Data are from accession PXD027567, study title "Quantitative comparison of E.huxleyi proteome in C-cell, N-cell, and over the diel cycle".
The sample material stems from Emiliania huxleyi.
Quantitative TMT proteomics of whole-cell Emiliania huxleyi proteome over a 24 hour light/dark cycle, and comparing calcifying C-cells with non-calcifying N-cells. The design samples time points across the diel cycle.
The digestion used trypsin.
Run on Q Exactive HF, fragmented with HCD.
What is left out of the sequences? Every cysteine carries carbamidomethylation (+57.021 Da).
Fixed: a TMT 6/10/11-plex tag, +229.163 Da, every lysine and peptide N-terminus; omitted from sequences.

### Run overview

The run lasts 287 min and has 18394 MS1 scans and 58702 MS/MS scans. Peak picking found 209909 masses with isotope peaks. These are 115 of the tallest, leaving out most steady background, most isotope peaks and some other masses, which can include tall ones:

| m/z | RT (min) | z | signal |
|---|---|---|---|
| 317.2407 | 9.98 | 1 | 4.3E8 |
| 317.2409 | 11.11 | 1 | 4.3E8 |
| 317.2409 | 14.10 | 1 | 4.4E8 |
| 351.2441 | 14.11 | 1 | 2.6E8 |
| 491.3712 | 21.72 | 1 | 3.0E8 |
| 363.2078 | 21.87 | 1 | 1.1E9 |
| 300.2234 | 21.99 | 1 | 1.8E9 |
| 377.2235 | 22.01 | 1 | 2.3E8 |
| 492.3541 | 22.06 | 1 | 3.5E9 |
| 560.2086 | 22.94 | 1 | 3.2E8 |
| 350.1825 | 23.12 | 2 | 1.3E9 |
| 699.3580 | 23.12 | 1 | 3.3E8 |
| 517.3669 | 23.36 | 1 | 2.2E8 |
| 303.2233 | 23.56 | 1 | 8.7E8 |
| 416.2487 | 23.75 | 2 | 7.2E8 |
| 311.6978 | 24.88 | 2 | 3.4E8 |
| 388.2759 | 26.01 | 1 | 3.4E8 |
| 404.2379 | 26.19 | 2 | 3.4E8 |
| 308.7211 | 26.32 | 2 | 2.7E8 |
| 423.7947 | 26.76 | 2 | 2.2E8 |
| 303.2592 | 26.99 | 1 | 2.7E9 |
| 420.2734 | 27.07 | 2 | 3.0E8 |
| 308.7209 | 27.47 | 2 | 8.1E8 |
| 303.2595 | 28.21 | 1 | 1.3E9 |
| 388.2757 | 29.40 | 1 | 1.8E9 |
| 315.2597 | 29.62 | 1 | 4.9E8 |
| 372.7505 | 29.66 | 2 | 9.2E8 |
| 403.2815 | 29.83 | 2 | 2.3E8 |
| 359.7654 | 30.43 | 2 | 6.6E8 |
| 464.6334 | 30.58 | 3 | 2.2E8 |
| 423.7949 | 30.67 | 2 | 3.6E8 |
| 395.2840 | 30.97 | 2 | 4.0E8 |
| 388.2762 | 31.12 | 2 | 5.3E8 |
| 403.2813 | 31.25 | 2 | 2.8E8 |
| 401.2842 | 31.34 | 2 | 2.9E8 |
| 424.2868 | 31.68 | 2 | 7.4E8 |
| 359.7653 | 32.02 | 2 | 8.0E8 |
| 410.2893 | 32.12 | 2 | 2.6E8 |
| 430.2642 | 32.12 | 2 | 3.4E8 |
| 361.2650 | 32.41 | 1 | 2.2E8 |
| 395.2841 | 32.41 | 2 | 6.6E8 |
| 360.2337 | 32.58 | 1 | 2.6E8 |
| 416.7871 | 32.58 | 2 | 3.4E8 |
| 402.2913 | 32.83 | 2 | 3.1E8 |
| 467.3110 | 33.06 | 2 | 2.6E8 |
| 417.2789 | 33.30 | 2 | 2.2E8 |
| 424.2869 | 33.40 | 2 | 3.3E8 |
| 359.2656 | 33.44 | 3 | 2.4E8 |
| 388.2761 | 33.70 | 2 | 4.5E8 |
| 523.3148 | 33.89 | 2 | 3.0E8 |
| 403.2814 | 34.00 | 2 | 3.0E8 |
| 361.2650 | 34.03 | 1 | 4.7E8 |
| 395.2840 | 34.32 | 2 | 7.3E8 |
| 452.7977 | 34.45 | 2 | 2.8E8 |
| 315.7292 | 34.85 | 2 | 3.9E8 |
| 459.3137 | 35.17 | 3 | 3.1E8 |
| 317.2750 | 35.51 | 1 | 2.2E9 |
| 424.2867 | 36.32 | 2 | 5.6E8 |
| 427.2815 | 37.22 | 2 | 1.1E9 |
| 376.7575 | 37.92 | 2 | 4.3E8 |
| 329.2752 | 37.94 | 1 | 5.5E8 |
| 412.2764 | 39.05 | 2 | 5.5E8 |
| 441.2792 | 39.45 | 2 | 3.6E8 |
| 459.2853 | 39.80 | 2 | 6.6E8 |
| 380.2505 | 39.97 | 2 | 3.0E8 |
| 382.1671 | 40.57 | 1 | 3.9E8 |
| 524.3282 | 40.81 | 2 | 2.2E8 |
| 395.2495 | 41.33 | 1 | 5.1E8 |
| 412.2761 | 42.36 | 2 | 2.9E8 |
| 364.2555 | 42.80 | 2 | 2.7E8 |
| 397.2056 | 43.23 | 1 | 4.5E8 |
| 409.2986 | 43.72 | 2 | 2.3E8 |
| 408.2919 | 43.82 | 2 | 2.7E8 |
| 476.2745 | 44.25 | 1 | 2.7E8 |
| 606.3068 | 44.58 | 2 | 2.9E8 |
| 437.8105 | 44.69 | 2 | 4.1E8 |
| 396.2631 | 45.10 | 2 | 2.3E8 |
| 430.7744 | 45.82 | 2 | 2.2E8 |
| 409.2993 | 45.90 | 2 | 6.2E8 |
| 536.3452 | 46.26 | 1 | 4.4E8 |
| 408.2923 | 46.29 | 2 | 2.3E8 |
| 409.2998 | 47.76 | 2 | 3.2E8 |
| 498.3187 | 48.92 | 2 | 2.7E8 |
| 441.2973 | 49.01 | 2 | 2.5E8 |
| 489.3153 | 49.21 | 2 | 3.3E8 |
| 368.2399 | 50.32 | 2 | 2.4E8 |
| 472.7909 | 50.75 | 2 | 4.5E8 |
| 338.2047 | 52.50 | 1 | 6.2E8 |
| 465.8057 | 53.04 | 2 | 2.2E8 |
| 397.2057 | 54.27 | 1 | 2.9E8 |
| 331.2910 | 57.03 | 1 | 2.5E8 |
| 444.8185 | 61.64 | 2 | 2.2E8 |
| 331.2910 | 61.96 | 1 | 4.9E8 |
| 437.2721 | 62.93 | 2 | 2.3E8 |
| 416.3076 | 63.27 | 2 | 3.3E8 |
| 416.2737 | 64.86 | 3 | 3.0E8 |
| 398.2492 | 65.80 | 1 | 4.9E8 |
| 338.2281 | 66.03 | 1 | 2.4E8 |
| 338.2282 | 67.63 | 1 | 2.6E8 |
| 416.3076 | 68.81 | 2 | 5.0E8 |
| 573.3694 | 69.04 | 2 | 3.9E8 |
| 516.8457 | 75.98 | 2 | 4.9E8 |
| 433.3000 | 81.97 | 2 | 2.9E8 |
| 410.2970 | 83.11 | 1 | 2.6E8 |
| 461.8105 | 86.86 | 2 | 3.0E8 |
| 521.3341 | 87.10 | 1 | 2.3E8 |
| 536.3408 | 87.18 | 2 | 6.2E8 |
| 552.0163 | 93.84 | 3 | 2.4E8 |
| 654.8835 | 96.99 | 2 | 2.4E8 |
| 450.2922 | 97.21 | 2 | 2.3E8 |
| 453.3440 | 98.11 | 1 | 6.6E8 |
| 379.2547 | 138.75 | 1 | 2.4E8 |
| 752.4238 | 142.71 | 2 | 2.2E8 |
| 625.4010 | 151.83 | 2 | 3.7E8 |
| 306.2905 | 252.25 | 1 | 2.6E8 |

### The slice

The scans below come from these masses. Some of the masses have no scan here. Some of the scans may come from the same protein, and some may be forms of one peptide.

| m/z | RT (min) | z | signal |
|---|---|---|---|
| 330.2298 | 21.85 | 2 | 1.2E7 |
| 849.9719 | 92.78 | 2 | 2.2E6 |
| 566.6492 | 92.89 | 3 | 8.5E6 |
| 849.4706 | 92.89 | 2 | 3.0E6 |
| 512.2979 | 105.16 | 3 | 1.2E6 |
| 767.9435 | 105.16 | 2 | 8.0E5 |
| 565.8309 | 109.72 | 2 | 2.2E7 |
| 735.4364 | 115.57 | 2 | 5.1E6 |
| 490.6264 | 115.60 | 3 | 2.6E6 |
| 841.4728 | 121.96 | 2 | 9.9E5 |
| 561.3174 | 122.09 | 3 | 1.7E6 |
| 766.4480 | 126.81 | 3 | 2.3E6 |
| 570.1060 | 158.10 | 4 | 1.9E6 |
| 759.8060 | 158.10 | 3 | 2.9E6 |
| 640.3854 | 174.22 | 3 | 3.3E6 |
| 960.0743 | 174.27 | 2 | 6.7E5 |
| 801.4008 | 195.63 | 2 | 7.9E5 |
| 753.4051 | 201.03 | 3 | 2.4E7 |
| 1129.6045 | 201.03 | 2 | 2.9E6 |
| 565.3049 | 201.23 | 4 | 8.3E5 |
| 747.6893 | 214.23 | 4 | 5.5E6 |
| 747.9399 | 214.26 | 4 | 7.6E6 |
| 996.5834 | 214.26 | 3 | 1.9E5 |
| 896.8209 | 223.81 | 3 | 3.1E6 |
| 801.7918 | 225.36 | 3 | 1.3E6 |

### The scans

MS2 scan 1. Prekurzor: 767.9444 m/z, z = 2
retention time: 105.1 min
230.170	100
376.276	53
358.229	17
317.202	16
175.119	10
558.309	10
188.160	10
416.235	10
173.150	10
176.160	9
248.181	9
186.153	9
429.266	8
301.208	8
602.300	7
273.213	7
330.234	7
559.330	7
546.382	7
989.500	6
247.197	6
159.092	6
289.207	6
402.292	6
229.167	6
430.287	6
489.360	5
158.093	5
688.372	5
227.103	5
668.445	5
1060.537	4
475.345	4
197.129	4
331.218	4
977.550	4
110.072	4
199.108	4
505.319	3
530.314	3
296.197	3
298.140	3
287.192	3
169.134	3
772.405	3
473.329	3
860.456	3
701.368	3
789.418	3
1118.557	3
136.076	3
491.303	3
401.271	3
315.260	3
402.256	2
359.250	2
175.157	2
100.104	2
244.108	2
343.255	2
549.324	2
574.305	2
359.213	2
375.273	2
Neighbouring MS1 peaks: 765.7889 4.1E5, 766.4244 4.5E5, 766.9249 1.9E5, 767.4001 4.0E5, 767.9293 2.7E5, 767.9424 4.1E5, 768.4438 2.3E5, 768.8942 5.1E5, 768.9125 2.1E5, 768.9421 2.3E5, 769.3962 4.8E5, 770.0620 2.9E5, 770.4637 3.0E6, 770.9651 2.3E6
Identified fragments:
y1+ 376.276
y2+ 475.345
y3+ 546.382
b1+ 317.202
b2+ 430.287
b3+ 559.330
b4+ 688.372
b5+ 789.418
b6+ 860.456
b7+ 989.500
b8+ 1060.537
y1-NH3+ 359.250
a1+ 289.207
a2+ 402.292
whole tag 230.170
Putative peptide: SIEETAEAVK, probability 99%
Protein: Enoyl-ACP reductase (EMIHUDRAFT_462385, R1DPI9)

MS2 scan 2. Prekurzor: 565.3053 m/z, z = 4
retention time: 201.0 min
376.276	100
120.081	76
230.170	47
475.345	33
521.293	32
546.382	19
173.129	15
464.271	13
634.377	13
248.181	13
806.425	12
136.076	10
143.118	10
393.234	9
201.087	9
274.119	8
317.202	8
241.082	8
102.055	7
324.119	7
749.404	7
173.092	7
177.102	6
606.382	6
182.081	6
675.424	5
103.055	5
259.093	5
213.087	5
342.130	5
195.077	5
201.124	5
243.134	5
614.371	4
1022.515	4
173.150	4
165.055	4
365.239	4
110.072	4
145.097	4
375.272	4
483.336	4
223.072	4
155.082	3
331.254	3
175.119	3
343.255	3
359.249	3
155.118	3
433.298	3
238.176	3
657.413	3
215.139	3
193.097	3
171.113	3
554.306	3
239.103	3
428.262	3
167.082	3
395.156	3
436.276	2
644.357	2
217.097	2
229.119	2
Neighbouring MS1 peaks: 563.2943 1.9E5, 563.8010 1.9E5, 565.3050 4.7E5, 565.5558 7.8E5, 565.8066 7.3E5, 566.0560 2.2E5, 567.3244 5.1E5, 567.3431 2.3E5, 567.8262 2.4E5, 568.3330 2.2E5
Compared with scan 1, the neutral mass is about 723.32 Da heavier. The peaks in common include scan 1's y1+, y2+ and y3+.
Identified fragments:
y1+ 376.276
y2+ 475.345
y2++ 238.176
y3+ 546.382
y4+ 675.424
b1+ 393.234
b2+ 464.271
b3+ 521.293
b4+ 634.377
b5+ 749.404
b6+ 806.425
y1-NH3+ 359.249
y4-H2O+ 657.413
y10-H2O++ 644.357
b8-H2O+ 1022.515
a1+ 365.239
a2+ 436.276
a4+ 606.382
GL-CO internal 143.118
TA-CO internal 145.097
TA-H2O internal 155.082
GL internal 171.113
TA internal 173.092
SI-CO internal 173.129
AE internal 201.087
SI internal 201.124
IE-CO internal 215.139
LD internal 229.119
EE-H2O internal 241.082
IE internal 243.134
EE internal 259.093
Imm-E 102.055
Imm-F 120.081
Imm-Y 136.076
whole tag 230.170
Putative peptide: YAGLDGFSIEETAEAVK, probability 99%
Protein: Enoyl-ACP reductase (EMIHUDRAFT_462385, R1DPI9)

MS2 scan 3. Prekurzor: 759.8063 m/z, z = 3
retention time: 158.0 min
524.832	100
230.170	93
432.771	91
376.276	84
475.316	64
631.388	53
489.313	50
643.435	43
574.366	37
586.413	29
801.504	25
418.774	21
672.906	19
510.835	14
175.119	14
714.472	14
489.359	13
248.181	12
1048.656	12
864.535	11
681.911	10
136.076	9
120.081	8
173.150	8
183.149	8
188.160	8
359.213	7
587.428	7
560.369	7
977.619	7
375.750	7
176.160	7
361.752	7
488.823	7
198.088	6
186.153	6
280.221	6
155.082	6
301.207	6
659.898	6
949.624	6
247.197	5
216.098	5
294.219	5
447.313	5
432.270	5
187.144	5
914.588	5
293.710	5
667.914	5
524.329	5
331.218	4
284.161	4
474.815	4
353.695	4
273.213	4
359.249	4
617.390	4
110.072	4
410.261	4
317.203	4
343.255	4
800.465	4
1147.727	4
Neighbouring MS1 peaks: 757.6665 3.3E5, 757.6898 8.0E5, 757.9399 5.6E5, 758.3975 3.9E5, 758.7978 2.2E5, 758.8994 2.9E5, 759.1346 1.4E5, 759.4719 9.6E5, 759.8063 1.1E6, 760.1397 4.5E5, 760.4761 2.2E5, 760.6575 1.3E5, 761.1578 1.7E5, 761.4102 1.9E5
Identified fragments:
y1+ 376.276
y2+ 489.359
y3+ 586.413
y3++ 293.710
y4+ 643.435
y5+ 714.472
y6+ 801.504
y7+ 914.588
b1+ 587.428
b1++ 294.219
b2++ 375.750
b3+ 864.535
b3++ 432.771
b4+ 977.619
b4++ 489.313
b5+ 1048.656
b5++ 524.832
b6+ 1147.727
b6++ 574.366
b7++ 631.388
b8++ 681.911
y1-NH3+ 359.249
b8-H2O++ 672.906
a4+ 949.624
GP internal 155.082
NT-H2O internal 198.088
NT internal 216.098
Imm-Y 136.076
whole tag 230.170
Putative peptide: KYNIAVNTISAGPLK via the M+1 peak, probability 99%
Protein: Enoyl-ACP reductase (EMIHUDRAFT_462385, R1DPI9)

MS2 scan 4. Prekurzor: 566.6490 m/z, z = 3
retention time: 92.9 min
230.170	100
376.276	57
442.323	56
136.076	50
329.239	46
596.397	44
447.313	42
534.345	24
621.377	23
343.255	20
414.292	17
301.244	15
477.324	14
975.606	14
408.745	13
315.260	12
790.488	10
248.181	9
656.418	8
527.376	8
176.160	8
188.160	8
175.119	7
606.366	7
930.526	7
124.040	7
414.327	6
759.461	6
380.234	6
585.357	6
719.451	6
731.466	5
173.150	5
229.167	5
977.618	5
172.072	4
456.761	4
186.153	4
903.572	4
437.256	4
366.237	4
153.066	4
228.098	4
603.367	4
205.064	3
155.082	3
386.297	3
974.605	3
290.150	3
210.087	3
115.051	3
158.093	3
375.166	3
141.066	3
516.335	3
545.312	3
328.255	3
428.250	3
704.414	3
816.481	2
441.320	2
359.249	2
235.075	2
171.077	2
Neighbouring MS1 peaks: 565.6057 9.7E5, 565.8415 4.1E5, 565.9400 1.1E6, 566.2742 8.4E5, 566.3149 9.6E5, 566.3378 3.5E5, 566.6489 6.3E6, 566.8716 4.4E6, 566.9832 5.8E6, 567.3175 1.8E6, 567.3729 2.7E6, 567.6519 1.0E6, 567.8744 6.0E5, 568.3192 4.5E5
Identified fragments:
y1+ 376.276
y2+ 447.313
y3+ 534.345
y4+ 621.377
b1+ 329.239
b2+ 442.323
b4+ 596.397
b5+ 759.461
b6+ 816.481
b8+ 930.526
y1-NH3+ 359.249
y3-H2O+ 516.335
y4-H2O+ 603.367
y5-CH4SO+ 704.414
a1+ 301.244
a2+ 414.327
a5+ 731.466
prec-CH4SO+++ 545.312
GG internal 115.051
PG internal 155.082
GGG internal 172.072
GM[Oxidation] internal 205.064
M[Oxidation]S internal 235.075
PGYG internal 375.166
Imm-Y 136.076
whole tag 230.170
Putative peptide: VIPGYGGGM[Oxidation]SSAK, probability 99%
Protein: Enoyl-ACP reductase (EMIHUDRAFT_462385, R1DPI9)

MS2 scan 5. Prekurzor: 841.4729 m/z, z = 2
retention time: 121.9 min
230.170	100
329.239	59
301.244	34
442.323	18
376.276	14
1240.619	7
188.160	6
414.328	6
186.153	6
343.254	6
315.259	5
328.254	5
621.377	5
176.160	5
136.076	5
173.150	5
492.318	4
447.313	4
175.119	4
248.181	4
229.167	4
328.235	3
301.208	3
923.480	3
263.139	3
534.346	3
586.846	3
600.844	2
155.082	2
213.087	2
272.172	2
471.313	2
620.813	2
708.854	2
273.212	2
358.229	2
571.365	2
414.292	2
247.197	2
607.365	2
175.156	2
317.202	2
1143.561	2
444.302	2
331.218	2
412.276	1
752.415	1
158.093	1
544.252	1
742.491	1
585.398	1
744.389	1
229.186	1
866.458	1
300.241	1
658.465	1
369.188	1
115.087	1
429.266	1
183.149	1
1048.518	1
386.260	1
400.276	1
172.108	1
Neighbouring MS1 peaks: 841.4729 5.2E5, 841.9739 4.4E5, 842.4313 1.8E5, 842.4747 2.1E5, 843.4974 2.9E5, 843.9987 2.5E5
Relative to scan 4, this peptide measures about 15.99 Da lighter. The peaks in common include that scan's b1+, b2+, y1+, y2+, y3+ and y4+.
Identified fragments:
y1+ 376.276
y2+ 447.313
y3+ 534.346
y4+ 621.377
y5+ 752.415
y7+ 866.458
y8+ 923.480
y10+ 1143.561
y11+ 1240.619
y11++ 620.813
b1+ 329.239
b2+ 442.323
a1+ 301.244
a2+ 414.328
PG internal 155.082
Imm-Y 136.076
whole tag 230.170
Putative peptide: VIPGYGGGMSSAK, probability 99%
Protein: Enoyl-ACP reductase (EMIHUDRAFT_462385, R1DPI9)

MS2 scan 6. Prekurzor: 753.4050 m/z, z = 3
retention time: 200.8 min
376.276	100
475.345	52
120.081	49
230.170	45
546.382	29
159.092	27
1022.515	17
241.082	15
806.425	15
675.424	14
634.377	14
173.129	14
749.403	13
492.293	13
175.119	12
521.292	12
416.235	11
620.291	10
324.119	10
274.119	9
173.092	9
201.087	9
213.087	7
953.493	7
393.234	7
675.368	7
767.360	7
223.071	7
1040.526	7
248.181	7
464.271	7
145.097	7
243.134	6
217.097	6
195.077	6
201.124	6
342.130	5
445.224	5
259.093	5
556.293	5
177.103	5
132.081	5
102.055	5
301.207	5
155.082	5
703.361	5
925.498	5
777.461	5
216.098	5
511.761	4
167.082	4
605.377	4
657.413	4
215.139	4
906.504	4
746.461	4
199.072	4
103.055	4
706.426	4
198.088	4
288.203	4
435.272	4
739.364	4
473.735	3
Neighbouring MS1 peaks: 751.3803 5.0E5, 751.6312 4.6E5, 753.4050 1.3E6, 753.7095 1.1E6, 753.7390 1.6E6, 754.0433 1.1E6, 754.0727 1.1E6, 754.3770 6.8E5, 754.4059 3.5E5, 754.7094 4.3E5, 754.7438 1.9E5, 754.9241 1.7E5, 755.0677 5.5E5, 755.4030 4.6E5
Same neutral mass as scan 2, in a different charge state and at about the same time. The peaks in common include scan 2's b3+, b4+, b5+, b6+, y1+, y2+, y3+ and y4+.
Identified fragments:
y1+ 376.276
y2+ 475.345
y3+ 546.382
y4+ 675.424
y5+ 746.461
b1+ 393.234
b2+ 464.271
b3+ 521.292
b4+ 634.377
b5+ 749.403
b6+ 806.425
b7+ 953.493
b8+ 1040.526
y4-H2O+ 657.413
b8-H2O+ 1022.515
a7+ 925.498
TA-CO internal 145.097
TA-H2O internal 155.082
TA internal 173.092
SI-CO internal 173.129
AE internal 201.087
SI internal 201.124
IE-CO internal 215.139
EE-H2O internal 241.082
IE internal 243.134
EE internal 259.093
Imm-E 102.055
Imm-F 120.081
whole tag 230.170
Putative peptide: YAGLDGFSIEETAEAVK, probability 99%
Protein: Enoyl-ACP reductase (EMIHUDRAFT_462385, R1DPI9)

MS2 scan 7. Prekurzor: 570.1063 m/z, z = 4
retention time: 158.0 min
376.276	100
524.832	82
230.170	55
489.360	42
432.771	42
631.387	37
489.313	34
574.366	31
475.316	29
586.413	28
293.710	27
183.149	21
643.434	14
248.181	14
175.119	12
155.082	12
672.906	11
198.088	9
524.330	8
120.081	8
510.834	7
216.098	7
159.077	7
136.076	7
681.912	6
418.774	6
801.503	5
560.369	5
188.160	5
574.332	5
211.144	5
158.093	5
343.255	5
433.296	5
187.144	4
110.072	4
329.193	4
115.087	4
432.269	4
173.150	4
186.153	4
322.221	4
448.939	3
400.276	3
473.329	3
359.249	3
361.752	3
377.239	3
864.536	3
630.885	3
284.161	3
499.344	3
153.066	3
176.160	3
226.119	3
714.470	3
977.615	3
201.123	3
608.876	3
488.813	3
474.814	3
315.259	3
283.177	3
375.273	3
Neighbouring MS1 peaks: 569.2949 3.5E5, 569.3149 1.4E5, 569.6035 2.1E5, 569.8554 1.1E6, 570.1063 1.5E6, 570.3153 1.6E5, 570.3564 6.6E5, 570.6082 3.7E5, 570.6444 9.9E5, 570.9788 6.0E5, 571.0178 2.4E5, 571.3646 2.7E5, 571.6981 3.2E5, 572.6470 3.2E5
Identified fragments:
y1+ 376.276
y2+ 489.360
y3+ 586.413
y3++ 293.710
y4+ 643.434
y4++ 322.221
y5+ 714.470
y6+ 801.503
b3+ 864.536
b3++ 432.771
b4+ 977.615
b4++ 489.313
b5++ 524.832
b6++ 574.366
b7++ 631.387
b8++ 681.912
y1-NH3+ 359.249
b8-H2O++ 672.906
GP internal 155.082
SA internal 159.077
PL-CO internal 183.149
NT-H2O internal 198.088
IS internal 201.123
PL internal 211.144
NT internal 216.098
AGP internal 226.119
Imm-Y 136.076
whole tag 230.170
Putative peptide: KYNIAVNTISAGPLK via the M+1 peak, probability 99%
Protein: Enoyl-ACP reductase (EMIHUDRAFT_462385, R1DPI9)

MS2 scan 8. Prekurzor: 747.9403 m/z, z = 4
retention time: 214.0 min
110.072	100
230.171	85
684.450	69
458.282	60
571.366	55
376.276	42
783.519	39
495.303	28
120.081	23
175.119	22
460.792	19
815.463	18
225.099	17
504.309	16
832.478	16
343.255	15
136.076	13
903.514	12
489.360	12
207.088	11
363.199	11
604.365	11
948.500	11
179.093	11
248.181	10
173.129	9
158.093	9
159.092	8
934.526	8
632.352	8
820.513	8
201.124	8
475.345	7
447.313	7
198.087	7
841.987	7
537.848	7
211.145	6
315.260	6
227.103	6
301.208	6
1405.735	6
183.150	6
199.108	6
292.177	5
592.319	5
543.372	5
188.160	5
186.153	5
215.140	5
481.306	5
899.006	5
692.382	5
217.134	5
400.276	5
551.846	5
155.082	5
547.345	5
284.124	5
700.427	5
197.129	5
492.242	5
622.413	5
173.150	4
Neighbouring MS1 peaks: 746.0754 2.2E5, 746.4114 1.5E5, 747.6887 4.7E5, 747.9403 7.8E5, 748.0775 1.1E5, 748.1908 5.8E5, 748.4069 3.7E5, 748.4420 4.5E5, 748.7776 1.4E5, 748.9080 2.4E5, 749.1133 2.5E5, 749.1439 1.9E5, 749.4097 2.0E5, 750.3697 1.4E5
Identified fragments:
y1+ 175.119
y3+ 363.199
y4+ 492.242
y7+ 815.463
y10++ 700.427
y13++ 841.987
y14++ 899.006
y15++ 934.526
b1+ 343.255
b2+ 458.282
b3+ 571.366
b4+ 684.450
b5+ 783.519
b6++ 460.792
b7++ 504.309
y1-NH3+ 158.093
b7-H2O++ 495.303
b8-H2O++ 551.846
a1+ 315.260
a3+ 543.372
GP internal 155.082
SL-CO internal 173.129
PL-CO internal 183.150
PE-CO internal 199.108
SL internal 201.124
HS-H2O internal 207.088
PL internal 211.145
HS internal 225.099
PE internal 227.103
GPE internal 284.124
Imm-H 110.072
whole tag 230.171
Putative peptide: IDILVHSLANGPEVQKPLLETSR via the M+1 peak, probability 99%
Protein: Enoyl-ACP reductase (EMIHUDRAFT_462385, R1DPI9)

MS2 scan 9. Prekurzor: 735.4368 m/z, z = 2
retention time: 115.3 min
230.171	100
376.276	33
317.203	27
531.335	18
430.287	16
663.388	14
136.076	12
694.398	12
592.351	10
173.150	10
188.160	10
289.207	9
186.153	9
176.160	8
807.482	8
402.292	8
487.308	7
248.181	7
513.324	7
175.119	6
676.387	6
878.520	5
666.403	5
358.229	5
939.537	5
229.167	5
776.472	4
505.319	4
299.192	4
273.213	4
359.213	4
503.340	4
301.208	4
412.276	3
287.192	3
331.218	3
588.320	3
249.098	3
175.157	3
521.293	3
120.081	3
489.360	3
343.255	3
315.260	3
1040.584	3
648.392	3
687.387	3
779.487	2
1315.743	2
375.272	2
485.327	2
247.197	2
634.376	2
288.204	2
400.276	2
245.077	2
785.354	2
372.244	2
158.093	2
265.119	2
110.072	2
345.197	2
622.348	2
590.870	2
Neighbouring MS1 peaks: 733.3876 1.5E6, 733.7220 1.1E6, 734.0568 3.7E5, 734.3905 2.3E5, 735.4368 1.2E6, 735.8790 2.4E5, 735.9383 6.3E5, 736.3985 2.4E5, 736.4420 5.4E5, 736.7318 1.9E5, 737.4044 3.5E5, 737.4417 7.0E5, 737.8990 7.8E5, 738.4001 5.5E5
Identified fragments:
y1+ 376.276
y2+ 505.319
y3+ 592.351
y4+ 663.388
y5+ 776.472
y6+ 939.537
y7+ 1040.584
b1+ 317.203
b2+ 430.287
b3+ 531.335
b4+ 694.398
b5+ 807.482
b6+ 878.520
y2-H2O+ 487.308
b2-H2O+ 412.276
b3-H2O+ 513.324
b4-H2O+ 676.387
a1+ 289.207
a2+ 402.292
a3+ 503.340
a4+ 666.403
a5+ 779.487
TY internal 265.119
Imm-Y 136.076
whole tag 230.171
Putative peptide: SLTYIASEK, probability 99%
Protein: Enoyl-ACP reductase (EMIHUDRAFT_462385, R1DPI9)

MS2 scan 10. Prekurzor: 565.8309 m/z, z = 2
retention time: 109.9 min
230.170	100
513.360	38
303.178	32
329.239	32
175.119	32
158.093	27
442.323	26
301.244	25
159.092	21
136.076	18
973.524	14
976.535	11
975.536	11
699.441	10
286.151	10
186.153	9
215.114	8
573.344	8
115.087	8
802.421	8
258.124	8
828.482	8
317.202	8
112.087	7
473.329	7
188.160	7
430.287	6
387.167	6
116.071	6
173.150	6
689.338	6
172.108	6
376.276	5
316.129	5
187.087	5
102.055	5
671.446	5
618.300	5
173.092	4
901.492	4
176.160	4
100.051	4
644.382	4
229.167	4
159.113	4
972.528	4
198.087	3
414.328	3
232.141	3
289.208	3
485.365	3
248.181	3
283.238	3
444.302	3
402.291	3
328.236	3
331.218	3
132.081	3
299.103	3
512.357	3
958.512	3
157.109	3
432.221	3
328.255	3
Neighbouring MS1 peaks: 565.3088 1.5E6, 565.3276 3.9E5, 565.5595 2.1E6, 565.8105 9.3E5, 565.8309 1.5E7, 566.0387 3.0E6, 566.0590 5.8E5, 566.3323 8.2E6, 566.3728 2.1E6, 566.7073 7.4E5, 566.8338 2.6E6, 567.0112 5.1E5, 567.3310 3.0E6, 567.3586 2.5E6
Identified fragments:
y1+ 175.119
y2+ 232.141
y3+ 303.178
y4+ 432.221
y5+ 618.300
y6+ 689.338
y7+ 802.421
b1+ 329.239
b2+ 442.323
b3+ 513.360
b4+ 699.441
b5+ 828.482
y1-H2O+ 157.109
y1-NH3+ 158.093
y2-NH3+ 215.114
y3-NH3+ 286.151
a1+ 301.244
a2+ 414.328
a3+ 485.365
a4+ 671.446
AW internal 258.124
WE internal 316.129
AWE internal 387.167
Imm-E 102.055
Imm-R-NH3 112.087
Imm-W 159.092
whole tag 230.170
Putative peptide: VLAWEAGR, probability 99%
Protein: Enoyl-ACP reductase (EMIHUDRAFT_462385, R1DPI9)

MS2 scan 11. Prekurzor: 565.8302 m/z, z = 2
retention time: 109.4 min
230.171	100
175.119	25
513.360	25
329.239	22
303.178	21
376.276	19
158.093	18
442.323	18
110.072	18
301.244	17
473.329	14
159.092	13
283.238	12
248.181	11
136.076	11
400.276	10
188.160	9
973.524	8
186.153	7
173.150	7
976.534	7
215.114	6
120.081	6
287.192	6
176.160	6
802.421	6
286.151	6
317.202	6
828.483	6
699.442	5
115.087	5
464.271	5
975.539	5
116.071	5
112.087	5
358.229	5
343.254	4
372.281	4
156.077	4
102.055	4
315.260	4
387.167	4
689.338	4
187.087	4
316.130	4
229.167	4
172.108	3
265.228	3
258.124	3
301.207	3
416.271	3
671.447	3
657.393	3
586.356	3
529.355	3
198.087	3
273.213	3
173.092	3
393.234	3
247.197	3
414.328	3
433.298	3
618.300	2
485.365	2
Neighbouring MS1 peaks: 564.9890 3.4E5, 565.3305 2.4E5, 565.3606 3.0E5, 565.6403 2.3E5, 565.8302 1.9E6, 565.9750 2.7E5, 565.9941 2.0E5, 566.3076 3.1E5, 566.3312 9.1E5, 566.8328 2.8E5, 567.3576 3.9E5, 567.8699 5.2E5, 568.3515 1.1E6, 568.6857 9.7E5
The same precursor as scan 10. The peaks in common include scan 10's b3+, b4+, b5+, y1+, y3+, y5+, y6+ and y7+.
Identified fragments:
y1+ 175.119
y3+ 303.178
y5+ 618.300
y6+ 689.338
y7+ 802.421
b1+ 329.239
b2+ 442.323
b3+ 513.360
b4+ 699.442
b5+ 828.483
y1-NH3+ 158.093
y2-NH3+ 215.114
y3-NH3+ 286.151
a1+ 301.244
a2+ 414.328
a3+ 485.365
a4+ 671.447
AWE internal 387.167
Imm-E 102.055
Imm-R-NH3 112.087
Imm-W 159.092
whole tag 230.171
Putative peptide: VLAWEAGR, probability 99%
Protein: Enoyl-ACP reductase (EMIHUDRAFT_462385, R1DPI9)

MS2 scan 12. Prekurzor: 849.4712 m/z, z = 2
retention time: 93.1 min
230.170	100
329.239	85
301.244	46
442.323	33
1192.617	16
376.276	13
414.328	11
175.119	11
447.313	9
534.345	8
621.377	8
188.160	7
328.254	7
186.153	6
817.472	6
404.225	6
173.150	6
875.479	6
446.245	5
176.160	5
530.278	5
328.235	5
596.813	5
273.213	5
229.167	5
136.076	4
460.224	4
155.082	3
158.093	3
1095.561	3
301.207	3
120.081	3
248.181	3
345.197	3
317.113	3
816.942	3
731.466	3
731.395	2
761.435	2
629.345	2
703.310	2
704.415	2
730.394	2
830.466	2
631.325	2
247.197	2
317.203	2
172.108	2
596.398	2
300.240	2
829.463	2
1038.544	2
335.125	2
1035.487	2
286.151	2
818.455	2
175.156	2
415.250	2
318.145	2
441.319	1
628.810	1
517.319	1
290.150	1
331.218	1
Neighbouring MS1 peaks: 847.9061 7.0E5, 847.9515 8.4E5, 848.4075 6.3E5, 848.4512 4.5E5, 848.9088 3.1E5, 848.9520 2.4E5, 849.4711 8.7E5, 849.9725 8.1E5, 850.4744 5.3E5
Same neutral mass as scan 4, in a different charge state and at about the same time. Shared peaks include that scan's b1+, b2+, b4+, y1+, y2+, y3+ and y4+.
Identified fragments:
y1+ 376.276
y2+ 447.313
y3+ 534.345
y4+ 621.377
y11++ 628.810
b1+ 329.239
b2+ 442.323
b4+ 596.398
y3-NH3+ 517.319
y5-CH4SO+ 704.415
y6-CH4SO+ 761.435
y7-CH4SO+ 818.455
y8-CH4SO+ 875.479
y9-CH4SO+ 1038.544
y10-CH4SO+ 1095.561
y11-CH4SO+ 1192.617
y11-CH4SO++ 596.813
a1+ 301.244
a2+ 414.328
prec-CH4SO++ 817.472
PG internal 155.082
PGY internal 318.145
Imm-Y 136.076
whole tag 230.170
Putative peptide: VIPGYGGGM[Oxidation]SSAK, probability 99%
Protein: Enoyl-ACP reductase (EMIHUDRAFT_462385, R1DPI9)
Likely also present: ANDTVVIYADTQR, charge 2, m/z 847.95; its peaks: y1+ 175.119, y3+ 404.225, b2+ 415.250, b3+ 530.278, b4+ 631.325, b5+ 730.394, b6+ 829.463

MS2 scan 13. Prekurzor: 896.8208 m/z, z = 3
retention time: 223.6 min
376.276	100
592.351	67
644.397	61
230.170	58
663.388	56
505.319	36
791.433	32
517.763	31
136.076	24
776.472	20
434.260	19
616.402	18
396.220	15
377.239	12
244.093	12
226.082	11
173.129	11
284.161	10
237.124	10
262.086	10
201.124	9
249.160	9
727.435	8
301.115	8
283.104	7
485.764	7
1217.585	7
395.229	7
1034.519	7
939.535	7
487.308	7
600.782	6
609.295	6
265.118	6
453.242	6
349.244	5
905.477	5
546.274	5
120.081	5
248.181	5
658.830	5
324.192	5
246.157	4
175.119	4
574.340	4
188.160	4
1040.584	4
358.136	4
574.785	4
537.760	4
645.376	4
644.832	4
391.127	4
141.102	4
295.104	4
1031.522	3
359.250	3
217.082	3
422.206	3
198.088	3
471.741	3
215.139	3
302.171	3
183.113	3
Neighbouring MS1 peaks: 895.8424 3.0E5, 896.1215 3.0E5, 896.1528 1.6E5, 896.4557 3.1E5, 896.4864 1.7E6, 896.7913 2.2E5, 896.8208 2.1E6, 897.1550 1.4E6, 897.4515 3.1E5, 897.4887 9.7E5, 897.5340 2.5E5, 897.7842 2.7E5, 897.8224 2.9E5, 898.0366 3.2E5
Identified fragments:
y1+ 376.276
y2+ 505.319
y3+ 592.351
y4+ 663.388
y5+ 776.472
y6+ 939.535
y7+ 1040.584
b1+ 377.239
b2+ 434.260
b4+ 644.397
b5+ 791.433
b6+ 905.477
b7+ 1034.519
y1-NH3+ 359.250
y2-H2O+ 487.308
y3-H2O+ 574.340
y4-H2O+ 645.376
b5-CH4SO+ 727.435
b10-H2O+ 1217.585
a1+ 349.244
a4+ 616.402
LS-CO internal 173.129
LS-H2O internal 183.113
LS internal 201.124
LT internal 215.139
SE internal 217.082
NE-H2O internal 226.082
TY-CO internal 237.124
NE internal 244.093
M[Oxidation]N internal 262.086
TY internal 265.118
NEG-H2O internal 283.104
SLT-H2O internal 284.161
NEG internal 301.115
SLT internal 302.171
NEGG internal 358.136
M[Oxidation]NE internal 391.127
Imm-F 120.081
Imm-Y 136.076
whole tag 230.170
Putative peptide: FGPIM[Oxidation]NEGGSVLSLTYIASEK via the M+1 peak, probability 99%
Protein: Enoyl-ACP reductase (EMIHUDRAFT_462385, R1DPI9)

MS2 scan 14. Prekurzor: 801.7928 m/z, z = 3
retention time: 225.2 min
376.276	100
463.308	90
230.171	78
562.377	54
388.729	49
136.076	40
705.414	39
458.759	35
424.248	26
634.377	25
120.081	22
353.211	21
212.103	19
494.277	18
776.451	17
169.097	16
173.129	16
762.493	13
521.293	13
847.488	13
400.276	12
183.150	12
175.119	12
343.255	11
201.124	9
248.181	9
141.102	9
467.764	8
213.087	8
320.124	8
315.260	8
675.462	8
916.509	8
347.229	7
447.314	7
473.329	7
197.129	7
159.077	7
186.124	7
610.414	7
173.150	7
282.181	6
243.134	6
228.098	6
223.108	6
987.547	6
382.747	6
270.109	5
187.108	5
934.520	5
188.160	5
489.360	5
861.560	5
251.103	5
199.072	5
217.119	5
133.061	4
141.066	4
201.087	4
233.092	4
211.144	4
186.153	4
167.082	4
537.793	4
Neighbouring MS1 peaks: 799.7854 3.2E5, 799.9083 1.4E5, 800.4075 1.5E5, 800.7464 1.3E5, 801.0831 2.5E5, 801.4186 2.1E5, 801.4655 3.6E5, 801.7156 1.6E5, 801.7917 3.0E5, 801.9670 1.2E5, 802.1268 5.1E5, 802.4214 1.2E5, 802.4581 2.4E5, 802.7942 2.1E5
Identified fragments:
y1+ 376.276
y2+ 463.308
y3+ 562.377
y4+ 675.462
y5+ 762.493
y6+ 861.560
b3+ 521.293
b4+ 634.377
b5+ 705.414
b6+ 776.451
b7+ 847.488
b8+ 934.520
b8-H2O+ 916.509
b9-H2O+ 987.547
AS-H2O internal 141.066
AS internal 159.077
VS-H2O internal 169.097
SL-CO internal 173.129
VS internal 187.108
SL internal 201.124
SY-CO internal 223.108
SY-H2O internal 233.092
SY internal 251.103
Imm-Y 136.076
whole tag 230.171
Putative peptide: AGYLAAASASSYSLVSLVSK, probability 99%
Protein: Enoyl-ACP reductase (EMIHUDRAFT_462385, R1DPI9)

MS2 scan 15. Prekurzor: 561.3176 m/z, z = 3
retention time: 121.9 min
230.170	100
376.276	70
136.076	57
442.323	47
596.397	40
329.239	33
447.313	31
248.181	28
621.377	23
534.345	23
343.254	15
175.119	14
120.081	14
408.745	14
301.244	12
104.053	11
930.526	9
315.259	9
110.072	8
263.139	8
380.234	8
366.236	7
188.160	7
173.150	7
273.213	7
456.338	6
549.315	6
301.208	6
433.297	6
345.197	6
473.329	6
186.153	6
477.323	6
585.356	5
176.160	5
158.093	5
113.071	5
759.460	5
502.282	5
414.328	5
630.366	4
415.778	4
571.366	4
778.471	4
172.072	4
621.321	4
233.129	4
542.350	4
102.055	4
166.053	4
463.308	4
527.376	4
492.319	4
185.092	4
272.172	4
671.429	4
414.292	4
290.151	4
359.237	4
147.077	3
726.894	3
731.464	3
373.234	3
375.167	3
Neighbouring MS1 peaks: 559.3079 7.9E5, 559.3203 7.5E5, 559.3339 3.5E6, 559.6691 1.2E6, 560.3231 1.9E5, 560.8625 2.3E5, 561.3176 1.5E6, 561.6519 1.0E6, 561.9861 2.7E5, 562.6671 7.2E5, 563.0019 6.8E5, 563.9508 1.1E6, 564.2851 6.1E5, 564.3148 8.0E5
The same neutral mass as scan 5, in a different charge state and at about the same time. The peaks in common include scan 5's b1+, b2+, y1+, y2+, y3+ and y4+.
Identified fragments:
y1+ 376.276
y2+ 447.313
y3+ 534.345
y4+ 621.377
b1+ 329.239
b2+ 442.323
b4+ 596.397
b5+ 759.460
b8+ 930.526
a1+ 301.244
a2+ 414.328
a5+ 731.464
GGG internal 172.072
PGYG internal 375.167
Imm-M 104.053
Imm-Y 136.076
whole tag 230.170
Putative peptide: VIPGYGGGMSSAK, probability 99%
Protein: Enoyl-ACP reductase (EMIHUDRAFT_462385, R1DPI9)

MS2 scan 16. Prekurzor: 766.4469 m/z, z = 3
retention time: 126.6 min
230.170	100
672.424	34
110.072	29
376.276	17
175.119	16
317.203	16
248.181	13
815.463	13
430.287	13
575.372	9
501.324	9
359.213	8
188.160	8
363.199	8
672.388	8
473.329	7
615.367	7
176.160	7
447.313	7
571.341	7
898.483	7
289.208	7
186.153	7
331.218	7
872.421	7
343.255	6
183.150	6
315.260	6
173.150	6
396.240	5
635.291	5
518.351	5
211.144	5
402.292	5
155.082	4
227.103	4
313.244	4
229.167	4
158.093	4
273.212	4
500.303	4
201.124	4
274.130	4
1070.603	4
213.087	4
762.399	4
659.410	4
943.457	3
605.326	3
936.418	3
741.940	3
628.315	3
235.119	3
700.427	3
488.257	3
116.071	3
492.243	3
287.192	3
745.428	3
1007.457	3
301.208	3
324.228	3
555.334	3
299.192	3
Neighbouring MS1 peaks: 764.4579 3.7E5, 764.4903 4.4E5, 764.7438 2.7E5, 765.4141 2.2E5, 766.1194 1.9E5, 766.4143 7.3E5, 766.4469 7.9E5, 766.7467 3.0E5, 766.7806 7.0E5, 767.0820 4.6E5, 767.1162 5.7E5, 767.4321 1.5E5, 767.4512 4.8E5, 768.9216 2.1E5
Identified fragments:
y1+ 175.119
y3+ 363.199
y4+ 492.243
y5+ 605.326
y7+ 815.463
y10++ 700.427
b1+ 317.203
b2+ 430.287
b3+ 501.324
b4+ 615.367
b5+ 672.388
b7+ 898.483
b10++ 741.940
y1-NH3+ 158.093
a1+ 289.208
a2+ 402.292
a3+ 473.329
PLL internal 324.228
whole tag 230.170
Putative peptide: SLANGPEVQKPLLETSR, probability 99%
Protein: Enoyl-ACP reductase (EMIHUDRAFT_462385, R1DPI9)

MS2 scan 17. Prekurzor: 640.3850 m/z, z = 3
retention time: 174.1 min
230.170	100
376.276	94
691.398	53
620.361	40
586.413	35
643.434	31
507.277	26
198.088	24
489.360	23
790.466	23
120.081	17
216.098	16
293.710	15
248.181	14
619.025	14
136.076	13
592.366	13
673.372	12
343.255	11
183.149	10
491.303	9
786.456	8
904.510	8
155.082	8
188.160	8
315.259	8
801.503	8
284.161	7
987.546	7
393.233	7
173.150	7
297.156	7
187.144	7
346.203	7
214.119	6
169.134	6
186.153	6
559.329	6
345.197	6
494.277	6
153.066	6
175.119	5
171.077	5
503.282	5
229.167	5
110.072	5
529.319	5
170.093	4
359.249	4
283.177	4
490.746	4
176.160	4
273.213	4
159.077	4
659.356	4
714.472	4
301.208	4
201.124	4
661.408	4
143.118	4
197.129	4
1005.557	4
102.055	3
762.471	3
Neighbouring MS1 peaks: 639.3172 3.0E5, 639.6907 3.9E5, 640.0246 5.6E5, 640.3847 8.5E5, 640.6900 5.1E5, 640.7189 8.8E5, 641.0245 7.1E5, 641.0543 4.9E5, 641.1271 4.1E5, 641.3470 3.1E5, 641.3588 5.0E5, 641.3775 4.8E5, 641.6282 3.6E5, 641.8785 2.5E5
Identified fragments:
y1+ 376.276
y2+ 489.360
y3+ 586.413
y3++ 293.710
y4+ 643.434
y5+ 714.472
y6+ 801.503
b1+ 393.233
b2+ 507.277
b3+ 620.361
b4+ 691.398
b5+ 790.466
b6+ 904.510
b7+ 1005.557
y1-NH3+ 359.249
b7-H2O+ 987.546
a3+ 592.366
a5+ 762.471
GP internal 155.082
SA internal 159.077
NT-H2O internal 198.088
IS internal 201.124
VN internal 214.119
NT internal 216.098
Imm-Y 136.076
whole tag 230.170
Putative peptide: YNIAVNTISAGPLK, probability 99%
Protein: Enoyl-ACP reductase (EMIHUDRAFT_462385, R1DPI9)

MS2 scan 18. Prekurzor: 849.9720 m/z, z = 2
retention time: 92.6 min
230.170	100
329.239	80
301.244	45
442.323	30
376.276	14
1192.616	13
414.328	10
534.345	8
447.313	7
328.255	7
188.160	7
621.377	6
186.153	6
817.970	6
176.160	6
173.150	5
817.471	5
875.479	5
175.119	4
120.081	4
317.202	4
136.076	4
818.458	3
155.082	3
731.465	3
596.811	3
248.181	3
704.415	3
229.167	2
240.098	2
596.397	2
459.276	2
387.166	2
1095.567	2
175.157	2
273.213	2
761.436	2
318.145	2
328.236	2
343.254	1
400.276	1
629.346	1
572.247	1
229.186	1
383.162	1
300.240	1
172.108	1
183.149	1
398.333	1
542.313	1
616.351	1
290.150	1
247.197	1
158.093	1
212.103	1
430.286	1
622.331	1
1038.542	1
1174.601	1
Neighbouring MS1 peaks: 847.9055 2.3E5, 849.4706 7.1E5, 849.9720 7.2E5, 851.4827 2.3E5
Identified fragments:
y1+ 376.276
y2+ 447.313
y3+ 534.345
y4+ 621.377
b1+ 329.239
b2+ 442.323
b4+ 596.397
y2-NH3+ 430.286
y5-CH4SO+ 704.415
y6-CH4SO+ 761.436
y7-CH4SO+ 818.458
y8-CH4SO+ 875.479
y9-CH4SO+ 1038.542
y10-CH4SO+ 1095.567
y11-CH4SO+ 1192.616
a1+ 301.244
a2+ 414.328
prec-CH4SO++ 817.471
PG internal 155.082
PGY internal 318.145
Imm-Y 136.076
whole tag 230.170
prec-CH4SO++ 13C 817.970
Putative peptide: VIPGYGGGM[Oxidation]SSAK via the M+1 peak, probability 98%
Protein: Enoyl-ACP reductase (EMIHUDRAFT_462385, R1DPI9)

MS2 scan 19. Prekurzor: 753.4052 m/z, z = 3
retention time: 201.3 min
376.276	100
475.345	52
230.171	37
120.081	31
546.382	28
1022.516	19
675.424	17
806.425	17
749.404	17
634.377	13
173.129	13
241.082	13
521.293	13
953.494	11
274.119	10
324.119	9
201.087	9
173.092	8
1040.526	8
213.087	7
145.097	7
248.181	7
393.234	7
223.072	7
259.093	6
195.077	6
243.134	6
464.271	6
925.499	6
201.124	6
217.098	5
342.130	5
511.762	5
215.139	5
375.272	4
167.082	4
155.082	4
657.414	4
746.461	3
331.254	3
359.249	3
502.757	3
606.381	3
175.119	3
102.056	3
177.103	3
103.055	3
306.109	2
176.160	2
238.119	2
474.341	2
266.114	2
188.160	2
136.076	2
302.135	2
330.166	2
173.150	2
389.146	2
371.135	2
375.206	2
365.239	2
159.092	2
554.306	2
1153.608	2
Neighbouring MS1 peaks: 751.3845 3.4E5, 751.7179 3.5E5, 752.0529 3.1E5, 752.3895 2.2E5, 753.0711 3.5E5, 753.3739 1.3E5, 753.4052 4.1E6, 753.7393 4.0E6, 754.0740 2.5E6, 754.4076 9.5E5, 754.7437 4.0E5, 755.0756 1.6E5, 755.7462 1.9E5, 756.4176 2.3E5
The same precursor as scan 6. The peaks in common include scan 6's b6+, b7+, b8+, y1+, y2+, y3+, y4+ and y5+.
Identified fragments:
y1+ 376.276
y2+ 475.345
y3+ 546.382
y4+ 675.424
y5+ 746.461
b1+ 393.234
b2+ 464.271
b3+ 521.293
b4+ 634.377
b5+ 749.404
b6+ 806.425
b7+ 953.494
b8+ 1040.526
b9+ 1153.608
y1-NH3+ 359.249
y4-H2O+ 657.414
b8-H2O+ 1022.516
a1+ 365.239
a4+ 606.381
a7+ 925.499
TA-CO internal 145.097
TA-H2O internal 155.082
TA internal 173.092
SI-CO internal 173.129
AE internal 201.087
SI internal 201.124
IE-CO internal 215.139
EE-H2O internal 241.082
IE internal 243.134
EE internal 259.093
ETA internal 302.135
SIE internal 330.166
Imm-E 102.056
Imm-F 120.081
Imm-Y 136.076
whole tag 230.171
Putative peptide: YAGLDGFSIEETAEAVK, probability 99%
Protein: Enoyl-ACP reductase (EMIHUDRAFT_462385, R1DPI9)

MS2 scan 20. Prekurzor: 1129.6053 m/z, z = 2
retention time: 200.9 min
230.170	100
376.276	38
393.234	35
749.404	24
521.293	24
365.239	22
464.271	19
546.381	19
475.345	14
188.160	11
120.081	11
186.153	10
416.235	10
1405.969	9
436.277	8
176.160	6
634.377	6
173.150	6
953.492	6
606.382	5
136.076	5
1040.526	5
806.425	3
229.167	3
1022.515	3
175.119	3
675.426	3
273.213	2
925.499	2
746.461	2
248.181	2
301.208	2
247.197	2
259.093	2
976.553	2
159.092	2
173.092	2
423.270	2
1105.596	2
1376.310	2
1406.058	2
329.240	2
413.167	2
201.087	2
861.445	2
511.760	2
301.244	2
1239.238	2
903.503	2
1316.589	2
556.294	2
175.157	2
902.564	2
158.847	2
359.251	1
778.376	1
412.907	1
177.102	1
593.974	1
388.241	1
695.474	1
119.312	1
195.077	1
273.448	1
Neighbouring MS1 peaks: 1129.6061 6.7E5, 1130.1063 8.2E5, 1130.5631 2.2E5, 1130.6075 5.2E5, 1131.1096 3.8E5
The same neutral mass as scan 19, at another charge and at about the same time. Shared peaks include that scan's b6+, b7+, b8+, y1+, y2+, y3+, y4+ and y5+.
Identified fragments:
y1+ 376.276
y2+ 475.345
y3+ 546.381
y4+ 675.426
y5+ 746.461
y7+ 976.553
y8+ 1105.596
b1+ 393.234
b2+ 464.271
b3+ 521.293
b4+ 634.377
b5+ 749.404
b6+ 806.425
b7+ 953.492
b8+ 1040.526
y1-NH3+ 359.251
b8-H2O+ 1022.515
a1+ 365.239
a2+ 436.277
a4+ 606.382
a7+ 925.499
TA internal 173.092
AE internal 201.087
EE internal 259.093
Imm-F 120.081
Imm-Y 136.076
whole tag 230.170
Putative peptide: YAGLDGFSIEETAEAVK, probability 99%
Protein: Enoyl-ACP reductase (EMIHUDRAFT_462385, R1DPI9)

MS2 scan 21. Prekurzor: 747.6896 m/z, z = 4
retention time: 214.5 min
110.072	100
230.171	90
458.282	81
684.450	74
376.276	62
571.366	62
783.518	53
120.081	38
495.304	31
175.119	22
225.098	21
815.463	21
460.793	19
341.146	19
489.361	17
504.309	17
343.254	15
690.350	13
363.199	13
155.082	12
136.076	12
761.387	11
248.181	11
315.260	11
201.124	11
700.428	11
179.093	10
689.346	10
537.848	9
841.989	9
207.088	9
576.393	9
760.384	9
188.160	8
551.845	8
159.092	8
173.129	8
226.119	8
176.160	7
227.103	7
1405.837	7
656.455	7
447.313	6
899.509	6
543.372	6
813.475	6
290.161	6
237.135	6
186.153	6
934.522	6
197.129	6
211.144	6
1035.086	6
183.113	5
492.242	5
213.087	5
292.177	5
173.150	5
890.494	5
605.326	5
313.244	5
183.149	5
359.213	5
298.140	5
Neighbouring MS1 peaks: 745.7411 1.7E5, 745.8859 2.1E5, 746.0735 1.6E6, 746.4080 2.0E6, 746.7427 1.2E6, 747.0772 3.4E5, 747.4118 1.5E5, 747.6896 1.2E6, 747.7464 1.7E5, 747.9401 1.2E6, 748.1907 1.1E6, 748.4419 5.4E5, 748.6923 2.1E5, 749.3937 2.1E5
Compared with scan 16, this peptide measures about 690.41 Da heavier. Recurring here: scan 16's y1+, y3+, y4+, y5+, y7+ and y10++.
Identified fragments:
y1+ 175.119
y3+ 363.199
y4+ 492.242
y5+ 605.326
y7+ 815.463
y10++ 700.428
y12++ 813.475
y13++ 841.989
y15++ 934.522
b1+ 343.254
b2+ 458.282
b3+ 571.366
b4+ 684.450
b5+ 783.518
b6++ 460.793
b7++ 504.309
y14-NH3++ 890.494
b7-H2O++ 495.304
b8-H2O++ 551.845
b15-H2O++ 899.509
a1+ 315.260
a3+ 543.372
a4+ 656.455
GP internal 155.082
SL-CO internal 173.129
SL-H2O internal 183.113
PL-CO internal 183.149
SL internal 201.124
HS-H2O internal 207.088
PL internal 211.144
HS internal 225.098
PE internal 227.103
VH internal 237.135
Imm-H 110.072
whole tag 230.171
Putative peptide: IDILVHSLANGPEVQKPLLETSR, probability 99%
Protein: Enoyl-ACP reductase (EMIHUDRAFT_462385, R1DPI9)

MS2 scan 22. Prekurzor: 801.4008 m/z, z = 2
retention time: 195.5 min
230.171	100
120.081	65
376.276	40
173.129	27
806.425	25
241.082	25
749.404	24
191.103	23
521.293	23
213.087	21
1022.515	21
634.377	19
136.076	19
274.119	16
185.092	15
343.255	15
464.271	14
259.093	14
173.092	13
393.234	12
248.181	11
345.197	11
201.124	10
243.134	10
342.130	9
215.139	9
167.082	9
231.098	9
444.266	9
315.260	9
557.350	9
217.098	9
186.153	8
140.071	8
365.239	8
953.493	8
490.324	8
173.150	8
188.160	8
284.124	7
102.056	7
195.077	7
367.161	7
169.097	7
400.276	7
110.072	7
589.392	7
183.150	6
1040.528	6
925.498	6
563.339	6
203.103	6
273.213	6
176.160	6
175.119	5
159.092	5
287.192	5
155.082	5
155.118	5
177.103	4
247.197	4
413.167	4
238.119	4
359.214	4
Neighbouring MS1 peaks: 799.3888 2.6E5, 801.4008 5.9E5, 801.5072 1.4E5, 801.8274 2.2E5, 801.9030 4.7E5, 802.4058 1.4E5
Compared with scan 2, this peptide measures about 656.41 Da lighter. Recurring here: that scan's b1+, b2+, b3+, b4+, b5+ and b6+.
Identified fragments:
y2+ 191.103
b1+ 393.234
b2+ 464.271
b3+ 521.293
b4+ 634.377
b5+ 749.404
b6+ 806.425
b7+ 953.493
b8+ 1040.528
y2-H2O+ 173.092
b8-H2O+ 1022.515
a1+ 365.239
a7+ 925.498
Imm-E 102.056
Imm-F 120.081
Imm-Y 136.076
whole tag 230.171
Putative peptide: YAGLDGFSIEETA, probability 99%
Protein: Enoyl-ACP reductase (EMIHUDRAFT_462385, R1DPI9)

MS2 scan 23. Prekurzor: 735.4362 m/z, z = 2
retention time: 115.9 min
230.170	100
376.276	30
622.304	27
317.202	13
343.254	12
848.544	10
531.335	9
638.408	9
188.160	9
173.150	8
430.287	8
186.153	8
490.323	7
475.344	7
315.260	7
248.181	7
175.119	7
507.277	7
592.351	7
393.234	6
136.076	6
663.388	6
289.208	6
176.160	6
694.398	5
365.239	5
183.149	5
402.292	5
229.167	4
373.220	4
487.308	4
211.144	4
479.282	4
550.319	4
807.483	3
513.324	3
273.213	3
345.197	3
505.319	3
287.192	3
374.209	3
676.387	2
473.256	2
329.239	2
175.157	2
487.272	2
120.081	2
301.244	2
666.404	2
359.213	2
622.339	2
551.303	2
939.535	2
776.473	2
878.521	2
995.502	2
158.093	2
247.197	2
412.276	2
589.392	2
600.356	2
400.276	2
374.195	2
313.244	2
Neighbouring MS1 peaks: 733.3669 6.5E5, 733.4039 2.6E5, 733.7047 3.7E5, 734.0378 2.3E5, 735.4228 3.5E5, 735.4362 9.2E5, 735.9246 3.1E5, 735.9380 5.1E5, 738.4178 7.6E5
The same precursor as scan 9. Recurring here: scan 9's b5+, b6+, y1+, y2+, y3+, y4+, y5+ and y6+.
Identified fragments:
y1+ 376.276
y2+ 505.319
y3+ 592.351
y4+ 663.388
y5+ 776.473
y6+ 939.535
b1+ 317.202
b2+ 430.287
b3+ 531.335
b4+ 694.398
b5+ 807.483
b6+ 878.521
y2-H2O+ 487.308
b2-H2O+ 412.276
b3-H2O+ 513.324
b4-H2O+ 676.387
a1+ 289.208
a2+ 402.292
a4+ 666.404
Imm-Y 136.076
whole tag 230.170
Putative peptide: SLTYIASEK, probability 99%
Protein: Enoyl-ACP reductase (EMIHUDRAFT_462385, R1DPI9)

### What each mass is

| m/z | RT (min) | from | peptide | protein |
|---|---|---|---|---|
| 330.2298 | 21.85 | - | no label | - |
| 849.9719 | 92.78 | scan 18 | VIPGYGGGM[Oxidation]SSAK via the M+1 peak | Enoyl-ACP reductase (R1DPI9) |
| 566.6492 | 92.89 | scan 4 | VIPGYGGGM[Oxidation]SSAK | Enoyl-ACP reductase (R1DPI9) |
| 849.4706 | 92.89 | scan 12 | VIPGYGGGM[Oxidation]SSAK | Enoyl-ACP reductase (R1DPI9) |
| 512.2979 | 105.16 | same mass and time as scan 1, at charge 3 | SIEETAEAVK | Enoyl-ACP reductase (R1DPI9) |
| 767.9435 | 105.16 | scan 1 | SIEETAEAVK | Enoyl-ACP reductase (R1DPI9) |
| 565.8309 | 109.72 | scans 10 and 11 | VLAWEAGR | Enoyl-ACP reductase (R1DPI9) |
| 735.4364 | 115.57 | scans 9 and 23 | SLTYIASEK | Enoyl-ACP reductase (R1DPI9) |
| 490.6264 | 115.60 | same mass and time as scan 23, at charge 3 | SLTYIASEK | Enoyl-ACP reductase (R1DPI9) |
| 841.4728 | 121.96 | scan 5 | VIPGYGGGMSSAK | Enoyl-ACP reductase (R1DPI9) |
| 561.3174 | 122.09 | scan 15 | VIPGYGGGMSSAK | Enoyl-ACP reductase (R1DPI9) |
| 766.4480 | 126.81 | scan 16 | SLANGPEVQKPLLETSR | Enoyl-ACP reductase (R1DPI9) |
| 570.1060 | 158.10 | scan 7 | KYNIAVNTISAGPLK via the M+1 peak | Enoyl-ACP reductase (R1DPI9) |
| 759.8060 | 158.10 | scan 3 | KYNIAVNTISAGPLK via the M+1 peak | Enoyl-ACP reductase (R1DPI9) |
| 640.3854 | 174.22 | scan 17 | YNIAVNTISAGPLK | Enoyl-ACP reductase (R1DPI9) |
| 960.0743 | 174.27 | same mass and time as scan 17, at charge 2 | YNIAVNTISAGPLK | Enoyl-ACP reductase (R1DPI9) |
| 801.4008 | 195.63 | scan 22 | YAGLDGFSIEETA | Enoyl-ACP reductase (R1DPI9) |
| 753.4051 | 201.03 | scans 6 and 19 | YAGLDGFSIEETAEAVK | Enoyl-ACP reductase (R1DPI9) |
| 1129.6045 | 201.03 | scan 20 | YAGLDGFSIEETAEAVK | Enoyl-ACP reductase (R1DPI9) |
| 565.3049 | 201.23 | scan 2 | YAGLDGFSIEETAEAVK | Enoyl-ACP reductase (R1DPI9) |
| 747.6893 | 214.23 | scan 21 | IDILVHSLANGPEVQKPLLETSR | Enoyl-ACP reductase (R1DPI9) |
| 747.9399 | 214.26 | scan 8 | IDILVHSLANGPEVQKPLLETSR via the M+1 peak | Enoyl-ACP reductase (R1DPI9) |
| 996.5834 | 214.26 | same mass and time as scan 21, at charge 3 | IDILVHSLANGPEVQKPLLETSR | Enoyl-ACP reductase (R1DPI9) |
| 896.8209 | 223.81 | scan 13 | FGPIM[Oxidation]NEGGSVLSLTYIASEK via the M+1 peak | Enoyl-ACP reductase (R1DPI9) |
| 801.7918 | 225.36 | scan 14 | AGYLAAASASSYSLVSLVSK | Enoyl-ACP reductase (R1DPI9) |

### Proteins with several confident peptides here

- Scans 1, 2, 3, 4, 5, 6, 7, 8, 9, 10, 11, 12, 13, 14, 15, 16, 17, 18, 19, 20, 21, 22 and 23: 12 peptides of Enoyl-ACP reductase (EMIHUDRAFT_462385, R1DPI9). These scans cover residues 143-159, 165-241 and 250-272 of its 352 residues.